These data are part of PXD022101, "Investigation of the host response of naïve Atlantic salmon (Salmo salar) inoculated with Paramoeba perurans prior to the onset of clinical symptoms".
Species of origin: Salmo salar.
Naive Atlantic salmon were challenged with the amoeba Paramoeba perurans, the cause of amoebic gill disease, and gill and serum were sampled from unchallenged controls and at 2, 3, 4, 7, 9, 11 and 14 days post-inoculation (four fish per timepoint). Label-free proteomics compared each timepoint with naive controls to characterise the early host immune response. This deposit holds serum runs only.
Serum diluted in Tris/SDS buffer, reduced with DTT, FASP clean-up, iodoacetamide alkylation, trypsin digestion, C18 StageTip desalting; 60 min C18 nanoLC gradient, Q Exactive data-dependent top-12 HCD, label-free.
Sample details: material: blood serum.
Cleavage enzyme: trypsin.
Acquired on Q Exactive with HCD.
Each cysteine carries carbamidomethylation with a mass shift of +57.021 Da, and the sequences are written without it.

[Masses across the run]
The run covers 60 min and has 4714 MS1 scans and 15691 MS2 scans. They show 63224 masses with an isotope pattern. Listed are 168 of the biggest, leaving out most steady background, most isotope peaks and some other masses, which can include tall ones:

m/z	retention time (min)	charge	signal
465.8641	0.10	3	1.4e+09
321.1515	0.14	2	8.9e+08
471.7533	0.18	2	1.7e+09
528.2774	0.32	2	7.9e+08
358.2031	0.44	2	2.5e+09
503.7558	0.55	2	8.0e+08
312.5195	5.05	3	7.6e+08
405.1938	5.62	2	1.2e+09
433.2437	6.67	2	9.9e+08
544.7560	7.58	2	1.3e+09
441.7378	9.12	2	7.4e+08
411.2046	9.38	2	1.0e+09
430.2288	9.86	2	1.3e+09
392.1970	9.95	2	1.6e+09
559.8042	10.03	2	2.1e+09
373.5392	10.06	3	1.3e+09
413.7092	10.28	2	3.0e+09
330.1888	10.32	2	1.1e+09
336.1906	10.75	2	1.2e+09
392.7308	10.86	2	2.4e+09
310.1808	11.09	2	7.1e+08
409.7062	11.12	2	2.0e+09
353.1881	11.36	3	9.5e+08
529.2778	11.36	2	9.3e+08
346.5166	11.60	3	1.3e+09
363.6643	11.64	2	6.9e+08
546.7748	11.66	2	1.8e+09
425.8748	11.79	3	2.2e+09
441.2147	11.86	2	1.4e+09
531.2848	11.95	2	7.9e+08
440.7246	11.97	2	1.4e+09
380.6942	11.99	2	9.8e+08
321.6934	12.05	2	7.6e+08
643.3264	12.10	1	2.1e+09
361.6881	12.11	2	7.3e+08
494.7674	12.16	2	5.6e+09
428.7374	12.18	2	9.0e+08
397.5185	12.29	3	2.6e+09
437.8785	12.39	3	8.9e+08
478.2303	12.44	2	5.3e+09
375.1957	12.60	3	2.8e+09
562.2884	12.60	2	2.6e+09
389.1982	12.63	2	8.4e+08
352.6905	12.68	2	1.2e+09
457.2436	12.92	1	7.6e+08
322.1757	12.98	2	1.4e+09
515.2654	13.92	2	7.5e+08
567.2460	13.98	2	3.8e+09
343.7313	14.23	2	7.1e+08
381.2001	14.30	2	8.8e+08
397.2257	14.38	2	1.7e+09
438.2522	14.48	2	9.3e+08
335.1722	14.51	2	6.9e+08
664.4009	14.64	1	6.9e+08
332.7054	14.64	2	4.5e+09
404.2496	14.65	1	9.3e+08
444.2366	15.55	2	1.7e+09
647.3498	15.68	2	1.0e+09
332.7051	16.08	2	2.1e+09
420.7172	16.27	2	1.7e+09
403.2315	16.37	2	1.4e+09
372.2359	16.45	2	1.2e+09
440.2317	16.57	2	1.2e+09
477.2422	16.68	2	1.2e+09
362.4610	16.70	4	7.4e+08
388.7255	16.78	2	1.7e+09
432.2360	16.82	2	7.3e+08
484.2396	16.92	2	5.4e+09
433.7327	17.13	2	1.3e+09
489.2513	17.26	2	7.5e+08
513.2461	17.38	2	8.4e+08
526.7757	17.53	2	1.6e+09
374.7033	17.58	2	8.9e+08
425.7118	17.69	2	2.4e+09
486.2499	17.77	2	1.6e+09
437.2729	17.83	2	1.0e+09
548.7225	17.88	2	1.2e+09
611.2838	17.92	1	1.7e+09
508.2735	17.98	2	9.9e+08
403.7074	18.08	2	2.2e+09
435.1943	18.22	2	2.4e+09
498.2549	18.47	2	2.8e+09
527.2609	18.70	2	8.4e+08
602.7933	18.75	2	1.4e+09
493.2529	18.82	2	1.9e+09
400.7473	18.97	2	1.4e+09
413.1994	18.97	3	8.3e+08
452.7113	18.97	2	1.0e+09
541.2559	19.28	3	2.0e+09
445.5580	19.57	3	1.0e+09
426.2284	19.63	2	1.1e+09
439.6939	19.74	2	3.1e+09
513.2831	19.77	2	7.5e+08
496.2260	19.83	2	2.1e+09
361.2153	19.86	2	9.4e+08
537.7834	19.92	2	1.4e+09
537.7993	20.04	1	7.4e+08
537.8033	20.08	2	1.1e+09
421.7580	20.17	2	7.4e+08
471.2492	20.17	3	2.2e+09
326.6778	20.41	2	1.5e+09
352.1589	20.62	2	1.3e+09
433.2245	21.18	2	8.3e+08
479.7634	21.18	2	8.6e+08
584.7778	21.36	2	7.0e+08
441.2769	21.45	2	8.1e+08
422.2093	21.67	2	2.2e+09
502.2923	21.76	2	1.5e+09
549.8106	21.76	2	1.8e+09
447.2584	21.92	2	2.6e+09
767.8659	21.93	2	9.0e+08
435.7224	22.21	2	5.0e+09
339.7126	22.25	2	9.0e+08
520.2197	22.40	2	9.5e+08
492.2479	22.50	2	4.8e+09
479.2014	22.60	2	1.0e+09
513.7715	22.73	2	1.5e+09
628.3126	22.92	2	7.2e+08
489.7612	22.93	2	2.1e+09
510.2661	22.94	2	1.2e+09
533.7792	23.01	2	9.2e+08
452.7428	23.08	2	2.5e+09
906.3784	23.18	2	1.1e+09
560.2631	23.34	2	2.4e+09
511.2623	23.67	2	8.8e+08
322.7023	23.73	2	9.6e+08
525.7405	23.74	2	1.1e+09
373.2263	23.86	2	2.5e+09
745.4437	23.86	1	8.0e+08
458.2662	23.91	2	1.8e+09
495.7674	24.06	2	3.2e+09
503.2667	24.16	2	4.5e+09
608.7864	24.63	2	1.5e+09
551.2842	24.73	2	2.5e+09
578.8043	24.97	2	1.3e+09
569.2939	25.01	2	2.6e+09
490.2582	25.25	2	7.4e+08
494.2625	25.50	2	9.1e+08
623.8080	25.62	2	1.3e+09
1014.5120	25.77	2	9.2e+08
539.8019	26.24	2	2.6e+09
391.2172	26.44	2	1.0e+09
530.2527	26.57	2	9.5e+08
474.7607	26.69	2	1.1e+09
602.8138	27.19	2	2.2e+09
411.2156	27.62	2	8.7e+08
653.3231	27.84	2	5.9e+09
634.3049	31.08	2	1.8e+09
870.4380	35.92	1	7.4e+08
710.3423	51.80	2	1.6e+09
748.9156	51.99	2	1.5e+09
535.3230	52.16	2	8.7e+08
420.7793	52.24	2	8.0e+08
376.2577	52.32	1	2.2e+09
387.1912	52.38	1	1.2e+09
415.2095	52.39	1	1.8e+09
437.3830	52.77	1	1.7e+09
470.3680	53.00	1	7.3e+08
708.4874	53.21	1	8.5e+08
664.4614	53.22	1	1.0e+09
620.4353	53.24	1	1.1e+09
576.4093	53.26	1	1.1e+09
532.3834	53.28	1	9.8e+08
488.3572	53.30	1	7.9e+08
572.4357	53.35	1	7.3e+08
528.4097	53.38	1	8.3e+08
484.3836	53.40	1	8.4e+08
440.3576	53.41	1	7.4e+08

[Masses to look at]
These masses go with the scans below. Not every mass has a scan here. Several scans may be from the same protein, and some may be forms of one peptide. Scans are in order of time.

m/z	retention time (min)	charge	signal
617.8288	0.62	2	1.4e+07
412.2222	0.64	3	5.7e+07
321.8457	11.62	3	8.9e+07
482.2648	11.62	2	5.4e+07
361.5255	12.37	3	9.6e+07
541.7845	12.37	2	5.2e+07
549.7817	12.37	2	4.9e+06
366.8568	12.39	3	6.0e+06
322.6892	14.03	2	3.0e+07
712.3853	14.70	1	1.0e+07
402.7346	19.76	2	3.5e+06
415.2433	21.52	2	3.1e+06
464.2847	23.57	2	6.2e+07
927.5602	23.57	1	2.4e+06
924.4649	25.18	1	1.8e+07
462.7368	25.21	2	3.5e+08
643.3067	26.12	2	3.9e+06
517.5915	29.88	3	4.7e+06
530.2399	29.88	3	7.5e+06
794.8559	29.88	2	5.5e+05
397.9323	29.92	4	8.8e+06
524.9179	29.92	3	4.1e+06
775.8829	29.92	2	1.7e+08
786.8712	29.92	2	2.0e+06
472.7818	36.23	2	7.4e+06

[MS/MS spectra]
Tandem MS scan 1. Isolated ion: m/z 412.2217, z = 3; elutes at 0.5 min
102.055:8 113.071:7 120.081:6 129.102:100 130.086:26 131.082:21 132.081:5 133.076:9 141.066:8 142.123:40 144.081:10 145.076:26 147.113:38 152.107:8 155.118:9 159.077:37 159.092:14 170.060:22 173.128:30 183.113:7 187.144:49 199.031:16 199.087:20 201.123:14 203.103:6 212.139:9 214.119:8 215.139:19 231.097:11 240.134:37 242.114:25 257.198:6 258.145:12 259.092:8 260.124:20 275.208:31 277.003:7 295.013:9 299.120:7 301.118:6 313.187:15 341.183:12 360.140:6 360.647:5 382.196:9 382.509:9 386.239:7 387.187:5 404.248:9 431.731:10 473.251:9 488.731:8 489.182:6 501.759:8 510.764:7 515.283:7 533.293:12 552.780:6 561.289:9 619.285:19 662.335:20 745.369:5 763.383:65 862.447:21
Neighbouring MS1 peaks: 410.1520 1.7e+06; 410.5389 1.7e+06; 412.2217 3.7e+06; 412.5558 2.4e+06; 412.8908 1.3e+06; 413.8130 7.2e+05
Hits:
* ITGTVTEEEKK | very high, 99%
Marked peaks: 147.113: y1; 275.208: y2; 404.248: y3; 533.293: y4; 662.335: y5; 763.383: y6; 382.196: y6 2+; 862.447: y7; 431.731: y7 2+; 510.764: y9 2+; 561.289: y10 2+; 215.139: b2; 129.102: y1-H2O; 130.086: y1-NH3; 257.198: y2-H2O; 386.239: y3-H2O; 515.283: y4-H2O; 258.145: y4-H2O 2+; 745.369: y6-H2O; 473.251: y8-H2O 2+; 501.759: y9-H2O 2+; 552.780: y10-NH3 2+; 187.144: a2; 242.114: internal TGT-H2O; 260.124: internal TGT; 360.140: internal TEE; 387.187: internal EEK; 489.182: internal TEEE; 102.055: immonium E

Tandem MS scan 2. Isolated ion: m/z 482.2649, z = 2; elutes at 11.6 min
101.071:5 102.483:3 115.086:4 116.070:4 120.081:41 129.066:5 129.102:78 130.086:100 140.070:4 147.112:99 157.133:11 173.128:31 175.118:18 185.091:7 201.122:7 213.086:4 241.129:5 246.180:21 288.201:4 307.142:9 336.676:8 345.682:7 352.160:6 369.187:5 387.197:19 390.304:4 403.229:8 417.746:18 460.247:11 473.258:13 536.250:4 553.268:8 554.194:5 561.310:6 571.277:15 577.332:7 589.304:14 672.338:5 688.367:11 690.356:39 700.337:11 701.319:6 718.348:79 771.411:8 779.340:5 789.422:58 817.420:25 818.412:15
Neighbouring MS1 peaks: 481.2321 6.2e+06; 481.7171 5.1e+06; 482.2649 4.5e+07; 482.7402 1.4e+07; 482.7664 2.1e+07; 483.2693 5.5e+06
Hits:
* ETRPSFVK | high, 95%
Marked peaks: 147.112: y1; 246.180: y2; 577.332: y5; 417.746: y7 2+; 387.197: b3; 571.277: b5; 718.348: b6; 817.420: b7; 129.102: y1-H2O; 130.086: y1-NH3; 213.086: b2-H2O; 369.187: b3-H2O; 553.268: b5-H2O; 700.337: b6-H2O; 701.319: b6-NH3; 690.356: a6; 789.422: a7; 473.258: precursor-H2O 2+; 185.091: internal PS; 120.081: immonium F

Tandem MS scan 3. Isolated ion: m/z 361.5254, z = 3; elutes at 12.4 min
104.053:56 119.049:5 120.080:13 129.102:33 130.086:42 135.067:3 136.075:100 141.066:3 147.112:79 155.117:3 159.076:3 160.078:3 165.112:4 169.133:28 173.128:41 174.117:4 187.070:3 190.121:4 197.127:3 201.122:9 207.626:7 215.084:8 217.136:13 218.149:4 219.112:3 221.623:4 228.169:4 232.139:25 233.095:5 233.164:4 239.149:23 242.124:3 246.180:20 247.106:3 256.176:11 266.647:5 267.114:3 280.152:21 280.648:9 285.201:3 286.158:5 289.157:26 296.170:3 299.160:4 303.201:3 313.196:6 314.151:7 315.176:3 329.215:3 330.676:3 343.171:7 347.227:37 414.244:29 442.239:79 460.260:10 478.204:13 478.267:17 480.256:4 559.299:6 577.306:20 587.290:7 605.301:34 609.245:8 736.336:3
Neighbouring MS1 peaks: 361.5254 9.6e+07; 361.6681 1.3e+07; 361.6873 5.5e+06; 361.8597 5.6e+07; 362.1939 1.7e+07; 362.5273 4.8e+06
Hits:
* VRGEYMTVK | very high, 99%
Marked peaks: 147.112: y1; 246.180: y2; 347.227: y3; 174.117: y3 2+; 478.267: y4; 256.176: b2; 313.196: b3; 442.239: b4; 221.623: b4 2+; 605.301: b5; 736.336: b6; 129.102: y1-H2O; 130.086: y1-NH3; 228.169: y2-H2O; 329.215: y3-H2O; 165.112: y3-H2O 2+; 460.260: y4-H2O; 239.149: b2-NH3; 120.080: b2-NH3 2+; 296.170: b3-NH3; 587.290: b5-H2O; 285.201: a3; 414.244: a4; 577.306: a5; 159.076: internal GE-CO; 173.128: internal TV-CO; 187.070: internal GE; 201.122: internal TV; 215.084: internal MT-H2O; 233.095: internal MT; 343.171: internal RGE; 104.053: immonium M; 136.075: immonium Y

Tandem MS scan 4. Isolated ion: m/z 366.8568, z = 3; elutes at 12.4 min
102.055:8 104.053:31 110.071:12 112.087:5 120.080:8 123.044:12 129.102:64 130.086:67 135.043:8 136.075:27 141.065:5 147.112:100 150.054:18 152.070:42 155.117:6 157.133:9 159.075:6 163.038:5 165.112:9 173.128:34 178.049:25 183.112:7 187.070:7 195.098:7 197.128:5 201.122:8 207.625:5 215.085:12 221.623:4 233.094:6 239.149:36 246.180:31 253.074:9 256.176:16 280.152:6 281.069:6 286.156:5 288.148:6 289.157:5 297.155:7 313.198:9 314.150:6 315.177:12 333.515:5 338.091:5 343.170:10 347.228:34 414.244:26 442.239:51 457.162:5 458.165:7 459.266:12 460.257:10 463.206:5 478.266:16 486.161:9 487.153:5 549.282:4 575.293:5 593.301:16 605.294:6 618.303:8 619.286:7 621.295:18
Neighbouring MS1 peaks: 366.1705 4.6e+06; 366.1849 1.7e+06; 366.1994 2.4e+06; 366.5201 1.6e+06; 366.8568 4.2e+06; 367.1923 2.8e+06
Relative to scan 3, the neutral mass is about 15.99 Da heavier. Shared peaks include that scan's b2, b3, b4, b4 2+, y1, y2 and y3.
Hits:
* VRGEYM[+15.9949]TVK | very high, 99%
Marked peaks: 147.112: y1; 246.180: y2; 347.228: y3; 256.176: b2; 313.198: b3; 442.239: b4; 221.623: b4 2+; 129.102: y1-H2O; 130.086: y1-NH3; 165.112: y3-H2O 2+; 239.149: b2-NH3; 120.080: b2-NH3 2+; 414.244: a4; 159.075: internal GE-CO; 173.128: internal TV-CO; 183.112: internal TV-H2O; 187.070: internal GE; 201.122: internal TV; 343.170: internal RGE; 102.055: immonium E; 104.053: immonium M; 112.087: immonium R-NH3; 136.075: immonium Y

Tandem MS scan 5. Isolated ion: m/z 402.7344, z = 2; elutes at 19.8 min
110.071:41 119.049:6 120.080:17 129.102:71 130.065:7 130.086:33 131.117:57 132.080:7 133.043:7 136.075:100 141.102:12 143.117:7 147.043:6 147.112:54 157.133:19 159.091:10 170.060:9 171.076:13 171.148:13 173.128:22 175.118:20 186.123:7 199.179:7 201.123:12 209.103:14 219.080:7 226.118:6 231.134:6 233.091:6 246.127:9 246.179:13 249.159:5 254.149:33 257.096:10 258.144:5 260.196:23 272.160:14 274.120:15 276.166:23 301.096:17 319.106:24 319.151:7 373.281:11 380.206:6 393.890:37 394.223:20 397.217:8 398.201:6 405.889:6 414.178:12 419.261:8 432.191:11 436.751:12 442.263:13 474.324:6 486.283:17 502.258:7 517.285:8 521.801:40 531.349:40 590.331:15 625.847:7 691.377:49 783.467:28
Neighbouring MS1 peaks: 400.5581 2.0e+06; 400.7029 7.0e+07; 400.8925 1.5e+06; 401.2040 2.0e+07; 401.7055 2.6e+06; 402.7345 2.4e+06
Hits:
* LCGTLLK | very high, 99%
Marked peaks: 147.112: y1; 260.196: y2; 373.281: y3; 474.324: y4; 531.349: y5; 691.377: y6; 274.120: b2; 432.191: b4; 129.102: y1-H2O; 130.086: y1-NH3; 414.178: b4-H2O; 246.127: a2; 394.223: precursor-NH3 2+; 254.149: internal GTL-H2O; 272.160: internal GTL; 301.096: internal CGT-H2O; 319.106: internal CGT; 133.043: immonium C(cam)

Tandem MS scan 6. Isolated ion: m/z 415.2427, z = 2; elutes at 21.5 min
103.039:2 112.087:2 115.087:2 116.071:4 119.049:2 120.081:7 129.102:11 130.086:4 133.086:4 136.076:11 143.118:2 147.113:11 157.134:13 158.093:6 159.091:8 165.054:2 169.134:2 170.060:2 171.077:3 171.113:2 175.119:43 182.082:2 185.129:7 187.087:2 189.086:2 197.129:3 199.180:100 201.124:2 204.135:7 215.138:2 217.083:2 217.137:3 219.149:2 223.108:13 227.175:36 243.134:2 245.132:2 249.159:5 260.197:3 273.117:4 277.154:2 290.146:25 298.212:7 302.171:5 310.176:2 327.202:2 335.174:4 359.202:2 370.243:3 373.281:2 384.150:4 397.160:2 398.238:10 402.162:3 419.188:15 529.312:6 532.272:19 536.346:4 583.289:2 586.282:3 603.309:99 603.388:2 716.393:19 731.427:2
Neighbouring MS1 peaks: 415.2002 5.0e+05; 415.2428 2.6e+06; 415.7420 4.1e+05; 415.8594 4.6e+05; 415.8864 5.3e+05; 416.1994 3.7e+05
Hits:
* LLAIEDR | very high, 99%
Marked peaks: 175.119: y1; 290.146: y2; 419.188: y3; 532.272: y4; 603.309: y5; 716.393: y6; 227.175: b2; 298.212: b3; 158.093: y1-NH3; 273.117: y2-NH3; 402.162: y3-NH3; 586.282: y5-NH3; 199.180: a2; 157.134: internal LA-CO; 185.129: internal LA; 215.138: internal IE-CO; 243.134: internal IE; 112.087: immonium R-NH3

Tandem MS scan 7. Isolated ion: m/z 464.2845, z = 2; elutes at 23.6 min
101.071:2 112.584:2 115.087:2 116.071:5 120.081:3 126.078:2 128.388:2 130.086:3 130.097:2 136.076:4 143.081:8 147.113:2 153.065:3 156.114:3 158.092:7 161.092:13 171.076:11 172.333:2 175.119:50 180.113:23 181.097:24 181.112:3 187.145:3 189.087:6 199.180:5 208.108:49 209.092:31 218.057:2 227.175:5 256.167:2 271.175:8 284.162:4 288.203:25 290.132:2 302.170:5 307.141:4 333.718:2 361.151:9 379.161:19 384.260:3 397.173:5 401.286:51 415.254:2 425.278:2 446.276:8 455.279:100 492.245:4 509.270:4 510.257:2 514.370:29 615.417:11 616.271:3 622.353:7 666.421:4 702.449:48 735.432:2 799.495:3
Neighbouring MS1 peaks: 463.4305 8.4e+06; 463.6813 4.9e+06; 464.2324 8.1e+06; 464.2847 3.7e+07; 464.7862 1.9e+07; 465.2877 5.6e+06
Hits:
* QPSTILLR | very high, 99%
Marked peaks: 175.119: y1; 288.203: y2; 401.286: y3; 514.370: y4; 615.417: y5; 702.449: y6; 799.495: y7; 158.092: y1-NH3; 271.175: y2-NH3; 384.260: y3-NH3; 208.108: b2-H2O; 209.092: b2-NH3; 397.173: b4-NH3; 509.270: b5-H2O; 510.257: b5-NH3; 622.353: b6-H2O; 735.432: b7-H2O; 101.071: a1; 455.279: precursor-H2O 2+; 161.092: internal ST-CO; 171.076: internal ST-H2O; 189.087: internal ST; 199.180: internal IL-CO; 227.175: internal IL; 284.162: internal STI-H2O; 302.170: internal STI; 415.254: internal STIL

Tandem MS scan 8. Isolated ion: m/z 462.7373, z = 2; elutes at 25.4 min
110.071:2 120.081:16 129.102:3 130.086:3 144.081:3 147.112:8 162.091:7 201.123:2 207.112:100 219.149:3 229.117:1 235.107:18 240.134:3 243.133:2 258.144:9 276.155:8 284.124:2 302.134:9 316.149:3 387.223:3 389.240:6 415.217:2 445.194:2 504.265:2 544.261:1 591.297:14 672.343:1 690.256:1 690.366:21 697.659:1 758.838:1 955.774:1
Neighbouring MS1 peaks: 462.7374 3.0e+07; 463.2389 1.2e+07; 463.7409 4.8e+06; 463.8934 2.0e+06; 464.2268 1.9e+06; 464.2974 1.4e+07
Hits:
* SFVSDIEK | very high, 99%
Marked peaks: 147.112: y1; 276.155: y2; 389.240: y3; 504.265: y4; 591.297: y5; 690.366: y6; 235.107: b2; 129.102: y1-H2O; 130.086: y1-NH3; 258.144: y2-H2O; 207.112: a2; 201.123: internal DI-CO; 229.117: internal DI; 243.133: internal IE; 284.124: internal VSD-H2O; 302.134: internal VSD; 316.149: internal SDI; 415.217: internal VSDI; 445.194: internal SDIE; 120.081: immonium F

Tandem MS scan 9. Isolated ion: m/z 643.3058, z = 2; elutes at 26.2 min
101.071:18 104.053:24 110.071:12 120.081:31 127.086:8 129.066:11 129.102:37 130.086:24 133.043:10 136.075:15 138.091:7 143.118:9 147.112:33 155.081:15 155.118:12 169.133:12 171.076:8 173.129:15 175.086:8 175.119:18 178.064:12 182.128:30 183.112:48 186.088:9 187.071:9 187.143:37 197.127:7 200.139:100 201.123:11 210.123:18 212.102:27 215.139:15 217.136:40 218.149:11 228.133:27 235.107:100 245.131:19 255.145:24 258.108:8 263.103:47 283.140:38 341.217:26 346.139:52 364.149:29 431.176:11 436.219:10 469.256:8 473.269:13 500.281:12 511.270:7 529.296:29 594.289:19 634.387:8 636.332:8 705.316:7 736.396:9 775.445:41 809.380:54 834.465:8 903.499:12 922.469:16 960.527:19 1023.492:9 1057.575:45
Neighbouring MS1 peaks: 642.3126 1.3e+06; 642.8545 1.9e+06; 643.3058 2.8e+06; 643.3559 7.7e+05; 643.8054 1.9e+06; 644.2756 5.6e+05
Hits:
* DFTISQGTSMAK | very high, 99%
Marked peaks: 147.112: y1; 218.149: y2; 436.219: y4; 594.289: y6; 809.380: y8; 922.469: y9; 263.103: b2; 364.149: b3; 129.102: y1-H2O; 130.086: y1-NH3; 200.139: y2-H2O; 201.123: y2-NH3; 705.316: y7-NH3; 346.139: b3-H2O; 235.107: a2; 101.071: immonium Q; 104.053: immonium M; 120.081: immonium F

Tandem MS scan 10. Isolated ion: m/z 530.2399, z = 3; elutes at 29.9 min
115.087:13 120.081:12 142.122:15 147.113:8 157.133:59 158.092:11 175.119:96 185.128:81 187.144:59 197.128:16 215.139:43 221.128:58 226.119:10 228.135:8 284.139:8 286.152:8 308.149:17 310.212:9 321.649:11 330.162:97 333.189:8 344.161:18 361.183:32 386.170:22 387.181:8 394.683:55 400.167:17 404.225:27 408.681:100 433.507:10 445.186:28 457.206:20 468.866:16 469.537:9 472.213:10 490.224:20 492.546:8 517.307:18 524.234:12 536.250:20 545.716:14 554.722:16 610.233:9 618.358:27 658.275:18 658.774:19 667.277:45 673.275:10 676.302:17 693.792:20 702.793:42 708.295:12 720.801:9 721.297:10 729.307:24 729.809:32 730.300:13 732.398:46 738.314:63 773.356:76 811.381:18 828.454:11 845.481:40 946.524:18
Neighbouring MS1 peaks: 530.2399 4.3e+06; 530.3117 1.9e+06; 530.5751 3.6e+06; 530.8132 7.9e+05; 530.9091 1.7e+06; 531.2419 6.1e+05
Hits:
* LAAPQPAEPWEGER, carrying a calcium ion in place of two protons (+37.947 Da) at an undetermined site | high, 90%
Marked peaks: 175.119: y1; 361.183: y3; 490.224: y4; 676.302: y5; 773.356: y6; 387.181: y6 2+; 554.722: y9 2+; 667.277: y11 2+; 445.186: y11 3+; 702.793: y12 2+; 468.866: y12 3+; 738.314: y13 2+; 492.546: y13 3+; 185.128: b2; 158.092: y1-NH3; 286.152: y2-H2O; 472.213: y4-H2O; 545.716: y9-H2O 2+; 610.233: y10-NH3 2+; 658.275: y11-H2O 2+; 693.792: y12-H2O 2+; 729.307: y13-H2O 2+; 157.133: a2; 524.234: precursor-H2O 3+; 226.119: internal PQ; 284.139: internal PW; 658.774: y11-H2O 2+ M+1; 729.809: y13-H2O 2+ M+1

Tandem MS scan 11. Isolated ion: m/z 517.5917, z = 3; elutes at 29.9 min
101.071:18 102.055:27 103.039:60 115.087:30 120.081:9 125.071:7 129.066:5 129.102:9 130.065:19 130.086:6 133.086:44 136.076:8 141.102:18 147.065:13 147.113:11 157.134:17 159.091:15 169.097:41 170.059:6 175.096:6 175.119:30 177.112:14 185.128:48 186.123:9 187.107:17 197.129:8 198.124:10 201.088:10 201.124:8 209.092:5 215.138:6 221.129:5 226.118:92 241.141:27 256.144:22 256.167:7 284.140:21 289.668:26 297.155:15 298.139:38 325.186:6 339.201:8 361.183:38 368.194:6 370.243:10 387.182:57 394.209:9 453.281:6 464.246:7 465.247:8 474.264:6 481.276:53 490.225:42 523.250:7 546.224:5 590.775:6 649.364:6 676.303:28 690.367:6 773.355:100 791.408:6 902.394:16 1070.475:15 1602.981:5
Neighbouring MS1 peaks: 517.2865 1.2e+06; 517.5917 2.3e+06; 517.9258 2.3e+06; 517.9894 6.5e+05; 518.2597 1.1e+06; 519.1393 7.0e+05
Compared with scan 10, the neutral mass is about 37.94 Da lighter. The peaks in common include scan 10's b2, y1, y3, y4, y5, y6 and y6 2+.
Hits:
* LAAPQPAEPWEGER | very high, 99%
Marked peaks: 175.119: y1; 361.183: y3; 490.225: y4; 676.303: y5; 773.355: y6; 387.182: y6 2+; 902.394: y7; 185.128: b2; 256.167: b3; 481.276: b5; 649.364: b7; 590.775: y10-H2O 2+; 464.246: b5-NH3; 157.134: a2; 453.281: a5; 297.155: internal APQ; 298.139: internal PAE; 368.194: internal AAPQ; 394.209: internal APQP; 523.250: internal PQPAE; 101.071: immonium Q; 102.055: immonium E; 159.091: immonium W

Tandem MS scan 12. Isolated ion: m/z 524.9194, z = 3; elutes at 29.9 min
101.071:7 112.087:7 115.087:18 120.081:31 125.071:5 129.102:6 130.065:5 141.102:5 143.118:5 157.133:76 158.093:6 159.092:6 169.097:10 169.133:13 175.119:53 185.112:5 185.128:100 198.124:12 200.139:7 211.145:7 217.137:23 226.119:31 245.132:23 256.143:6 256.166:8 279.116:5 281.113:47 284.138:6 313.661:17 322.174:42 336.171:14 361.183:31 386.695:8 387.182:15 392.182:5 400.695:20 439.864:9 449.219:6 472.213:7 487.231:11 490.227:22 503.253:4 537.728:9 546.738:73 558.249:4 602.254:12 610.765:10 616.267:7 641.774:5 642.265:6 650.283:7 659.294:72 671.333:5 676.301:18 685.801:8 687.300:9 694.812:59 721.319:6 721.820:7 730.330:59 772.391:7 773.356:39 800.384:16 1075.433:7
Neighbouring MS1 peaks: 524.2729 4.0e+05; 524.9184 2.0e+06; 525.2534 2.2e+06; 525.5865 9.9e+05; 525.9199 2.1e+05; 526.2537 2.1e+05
Relative to scan 11, the neutral mass is about 21.98 Da heavier. The peaks in common include that scan's b2, b3, y1, y3, y4, y5, y6 and y6 2+.
Hits:
* LAAPQPAEPWEGER with a sodium ion in place of a proton (+21.982 Da); the site is not settled | high, 90%
Marked peaks: 175.119: y1; 361.183: y3; 490.227: y4; 676.301: y5; 773.356: y6; 387.182: y6 2+; 546.738: y9 2+; 610.765: y10 2+; 659.294: y11 2+; 439.864: y11 3+; 694.812: y12 2+; 730.330: y13 2+; 185.128: b2; 256.166: b3; 800.384: b8; 158.093: y1-NH3; 472.213: y4-H2O; 1075.433: y9-NH3; 537.728: y9-H2O 2+; 602.254: y10-NH3 2+; 650.283: y11-H2O 2+; 685.801: y12-H2O 2+; 721.319: y13-H2O 2+; 721.820: y13-NH3 2+; 157.133: a2; 772.391: a8; 141.102: internal AP-CO; 169.097: internal AP; 198.124: internal PQ-CO; 226.119: internal PQ; 256.143: internal PW-CO; 284.138: internal PW; 101.071: immonium Q; 112.087: immonium R-NH3; 159.092: immonium W

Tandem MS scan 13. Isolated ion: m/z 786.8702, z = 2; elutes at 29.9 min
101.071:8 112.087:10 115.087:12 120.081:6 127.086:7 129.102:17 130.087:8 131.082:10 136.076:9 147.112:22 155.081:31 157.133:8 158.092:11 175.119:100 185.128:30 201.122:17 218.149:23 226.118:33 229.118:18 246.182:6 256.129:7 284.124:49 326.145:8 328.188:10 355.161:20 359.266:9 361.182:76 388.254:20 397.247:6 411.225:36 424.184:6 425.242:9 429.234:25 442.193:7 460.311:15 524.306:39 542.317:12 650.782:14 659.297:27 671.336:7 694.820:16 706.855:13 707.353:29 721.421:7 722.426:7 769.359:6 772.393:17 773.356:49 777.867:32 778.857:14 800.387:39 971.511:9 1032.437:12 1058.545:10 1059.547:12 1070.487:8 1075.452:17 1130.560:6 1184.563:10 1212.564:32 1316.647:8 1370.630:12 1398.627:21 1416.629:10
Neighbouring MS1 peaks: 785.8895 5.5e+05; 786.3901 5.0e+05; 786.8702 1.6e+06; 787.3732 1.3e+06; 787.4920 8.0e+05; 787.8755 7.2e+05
The same neutral mass and time as scan 12, whose b2, b8, y3, y6, y11 2+ and y12 2+ are here too. So this is probably the same peptide, although on its own this scan gives no match.
Hits: unknown

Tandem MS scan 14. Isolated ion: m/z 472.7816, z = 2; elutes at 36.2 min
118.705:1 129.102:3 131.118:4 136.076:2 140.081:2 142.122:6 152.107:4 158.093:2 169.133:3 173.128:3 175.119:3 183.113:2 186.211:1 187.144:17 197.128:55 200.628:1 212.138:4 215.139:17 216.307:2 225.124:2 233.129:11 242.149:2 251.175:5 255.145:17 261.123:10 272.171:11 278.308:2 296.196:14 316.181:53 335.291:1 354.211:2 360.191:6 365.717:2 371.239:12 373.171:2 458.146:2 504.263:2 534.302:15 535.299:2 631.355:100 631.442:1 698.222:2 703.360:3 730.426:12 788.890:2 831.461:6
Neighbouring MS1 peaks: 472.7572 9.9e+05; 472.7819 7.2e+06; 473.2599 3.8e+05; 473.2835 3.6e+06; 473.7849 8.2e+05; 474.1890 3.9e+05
Hits:
* LTVPYVPR | very high, 99%
Marked peaks: 175.119: y1; 272.171: y2; 371.239: y3; 534.302: y4; 631.355: y5; 316.181: y5 2+; 730.426: y6; 365.717: y6 2+; 215.139: b2; 158.093: y1-NH3; 255.145: y2-NH3; 354.211: y3-NH3; 197.128: b2-H2O; 296.196: b3-H2O; 187.144: a2; 233.129: internal PY-CO; 261.123: internal PY; 360.191: internal VPY; 136.076: immonium Y

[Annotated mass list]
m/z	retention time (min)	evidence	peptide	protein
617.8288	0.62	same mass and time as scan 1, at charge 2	ITGTVTEEEKK	ces3
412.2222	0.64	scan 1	ITGTVTEEEKK	ces3
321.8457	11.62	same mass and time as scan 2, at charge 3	ETRPSFVK	ces3
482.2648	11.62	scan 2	ETRPSFVK	ces3
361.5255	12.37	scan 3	VRGEYMTVK	ces3
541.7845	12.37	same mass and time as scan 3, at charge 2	VRGEYMTVK	ces3
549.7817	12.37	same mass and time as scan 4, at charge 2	VRGEYM[+15.9949]TVK	ces3
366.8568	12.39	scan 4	VRGEYM[+15.9949]TVK	ces3
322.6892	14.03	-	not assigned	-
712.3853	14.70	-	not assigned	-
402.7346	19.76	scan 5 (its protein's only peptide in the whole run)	LCGTLLK	Cathepsin B (A0ABM3F8J6) (rests on one peptide)
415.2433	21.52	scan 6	LLAIEDR	olfml3b
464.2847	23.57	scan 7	QPSTILLR	f10
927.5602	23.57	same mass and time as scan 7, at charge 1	QPSTILLR	f10
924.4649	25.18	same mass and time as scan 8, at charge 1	SFVSDIEK	AFP4
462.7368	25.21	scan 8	SFVSDIEK	AFP4
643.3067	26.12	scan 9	DFTISQGTSMAK	olfml3b
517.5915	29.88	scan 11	LAAPQPAEPWEGER	ces3
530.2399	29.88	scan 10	LAAPQPAEPWEGER plus a calcium ion in place of two protons (+37.947 Da), site not determined	ces3
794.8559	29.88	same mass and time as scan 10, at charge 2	LAAPQPAEPWEGER with a calcium ion in place of two protons (+37.947 Da); the site is not settled	ces3
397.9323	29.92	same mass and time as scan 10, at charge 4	LAAPQPAEPWEGER + a calcium ion in place of two protons (+37.947 Da) (site open)	ces3
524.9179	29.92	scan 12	LAAPQPAEPWEGER with a sodium ion in place of a proton (+21.982 Da); the site is not settled	ces3
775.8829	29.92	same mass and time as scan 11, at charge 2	LAAPQPAEPWEGER	ces3
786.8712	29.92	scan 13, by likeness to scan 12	LAAPQPAEPWEGER, carrying a sodium ion in place of a proton (+21.982 Da) at an undetermined site	ces3
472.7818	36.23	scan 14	LTVPYVPR	f10

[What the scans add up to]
- Scans 1, 2, 3, 4, 10, 11 and 12: 4 peptides of Carboxylic ester hydrolase (ces3, A0A1S3KM69). These scans cover residues 50-58, 82-95, 455-462 and 484-494 of its 569 residues.
- Scans 6 and 9: 2 peptides of Olfactomedin-like protein 3A (olfml3b, A0A1S3LAK8). These scans cover residues 29-35 and 183-194 of its 389 residues.
- Scans 7 and 14: 2 peptides of coagulation factor Xa (f10, A0A1S3MXE9). These scans cover residues 374-389 of its 493 residues.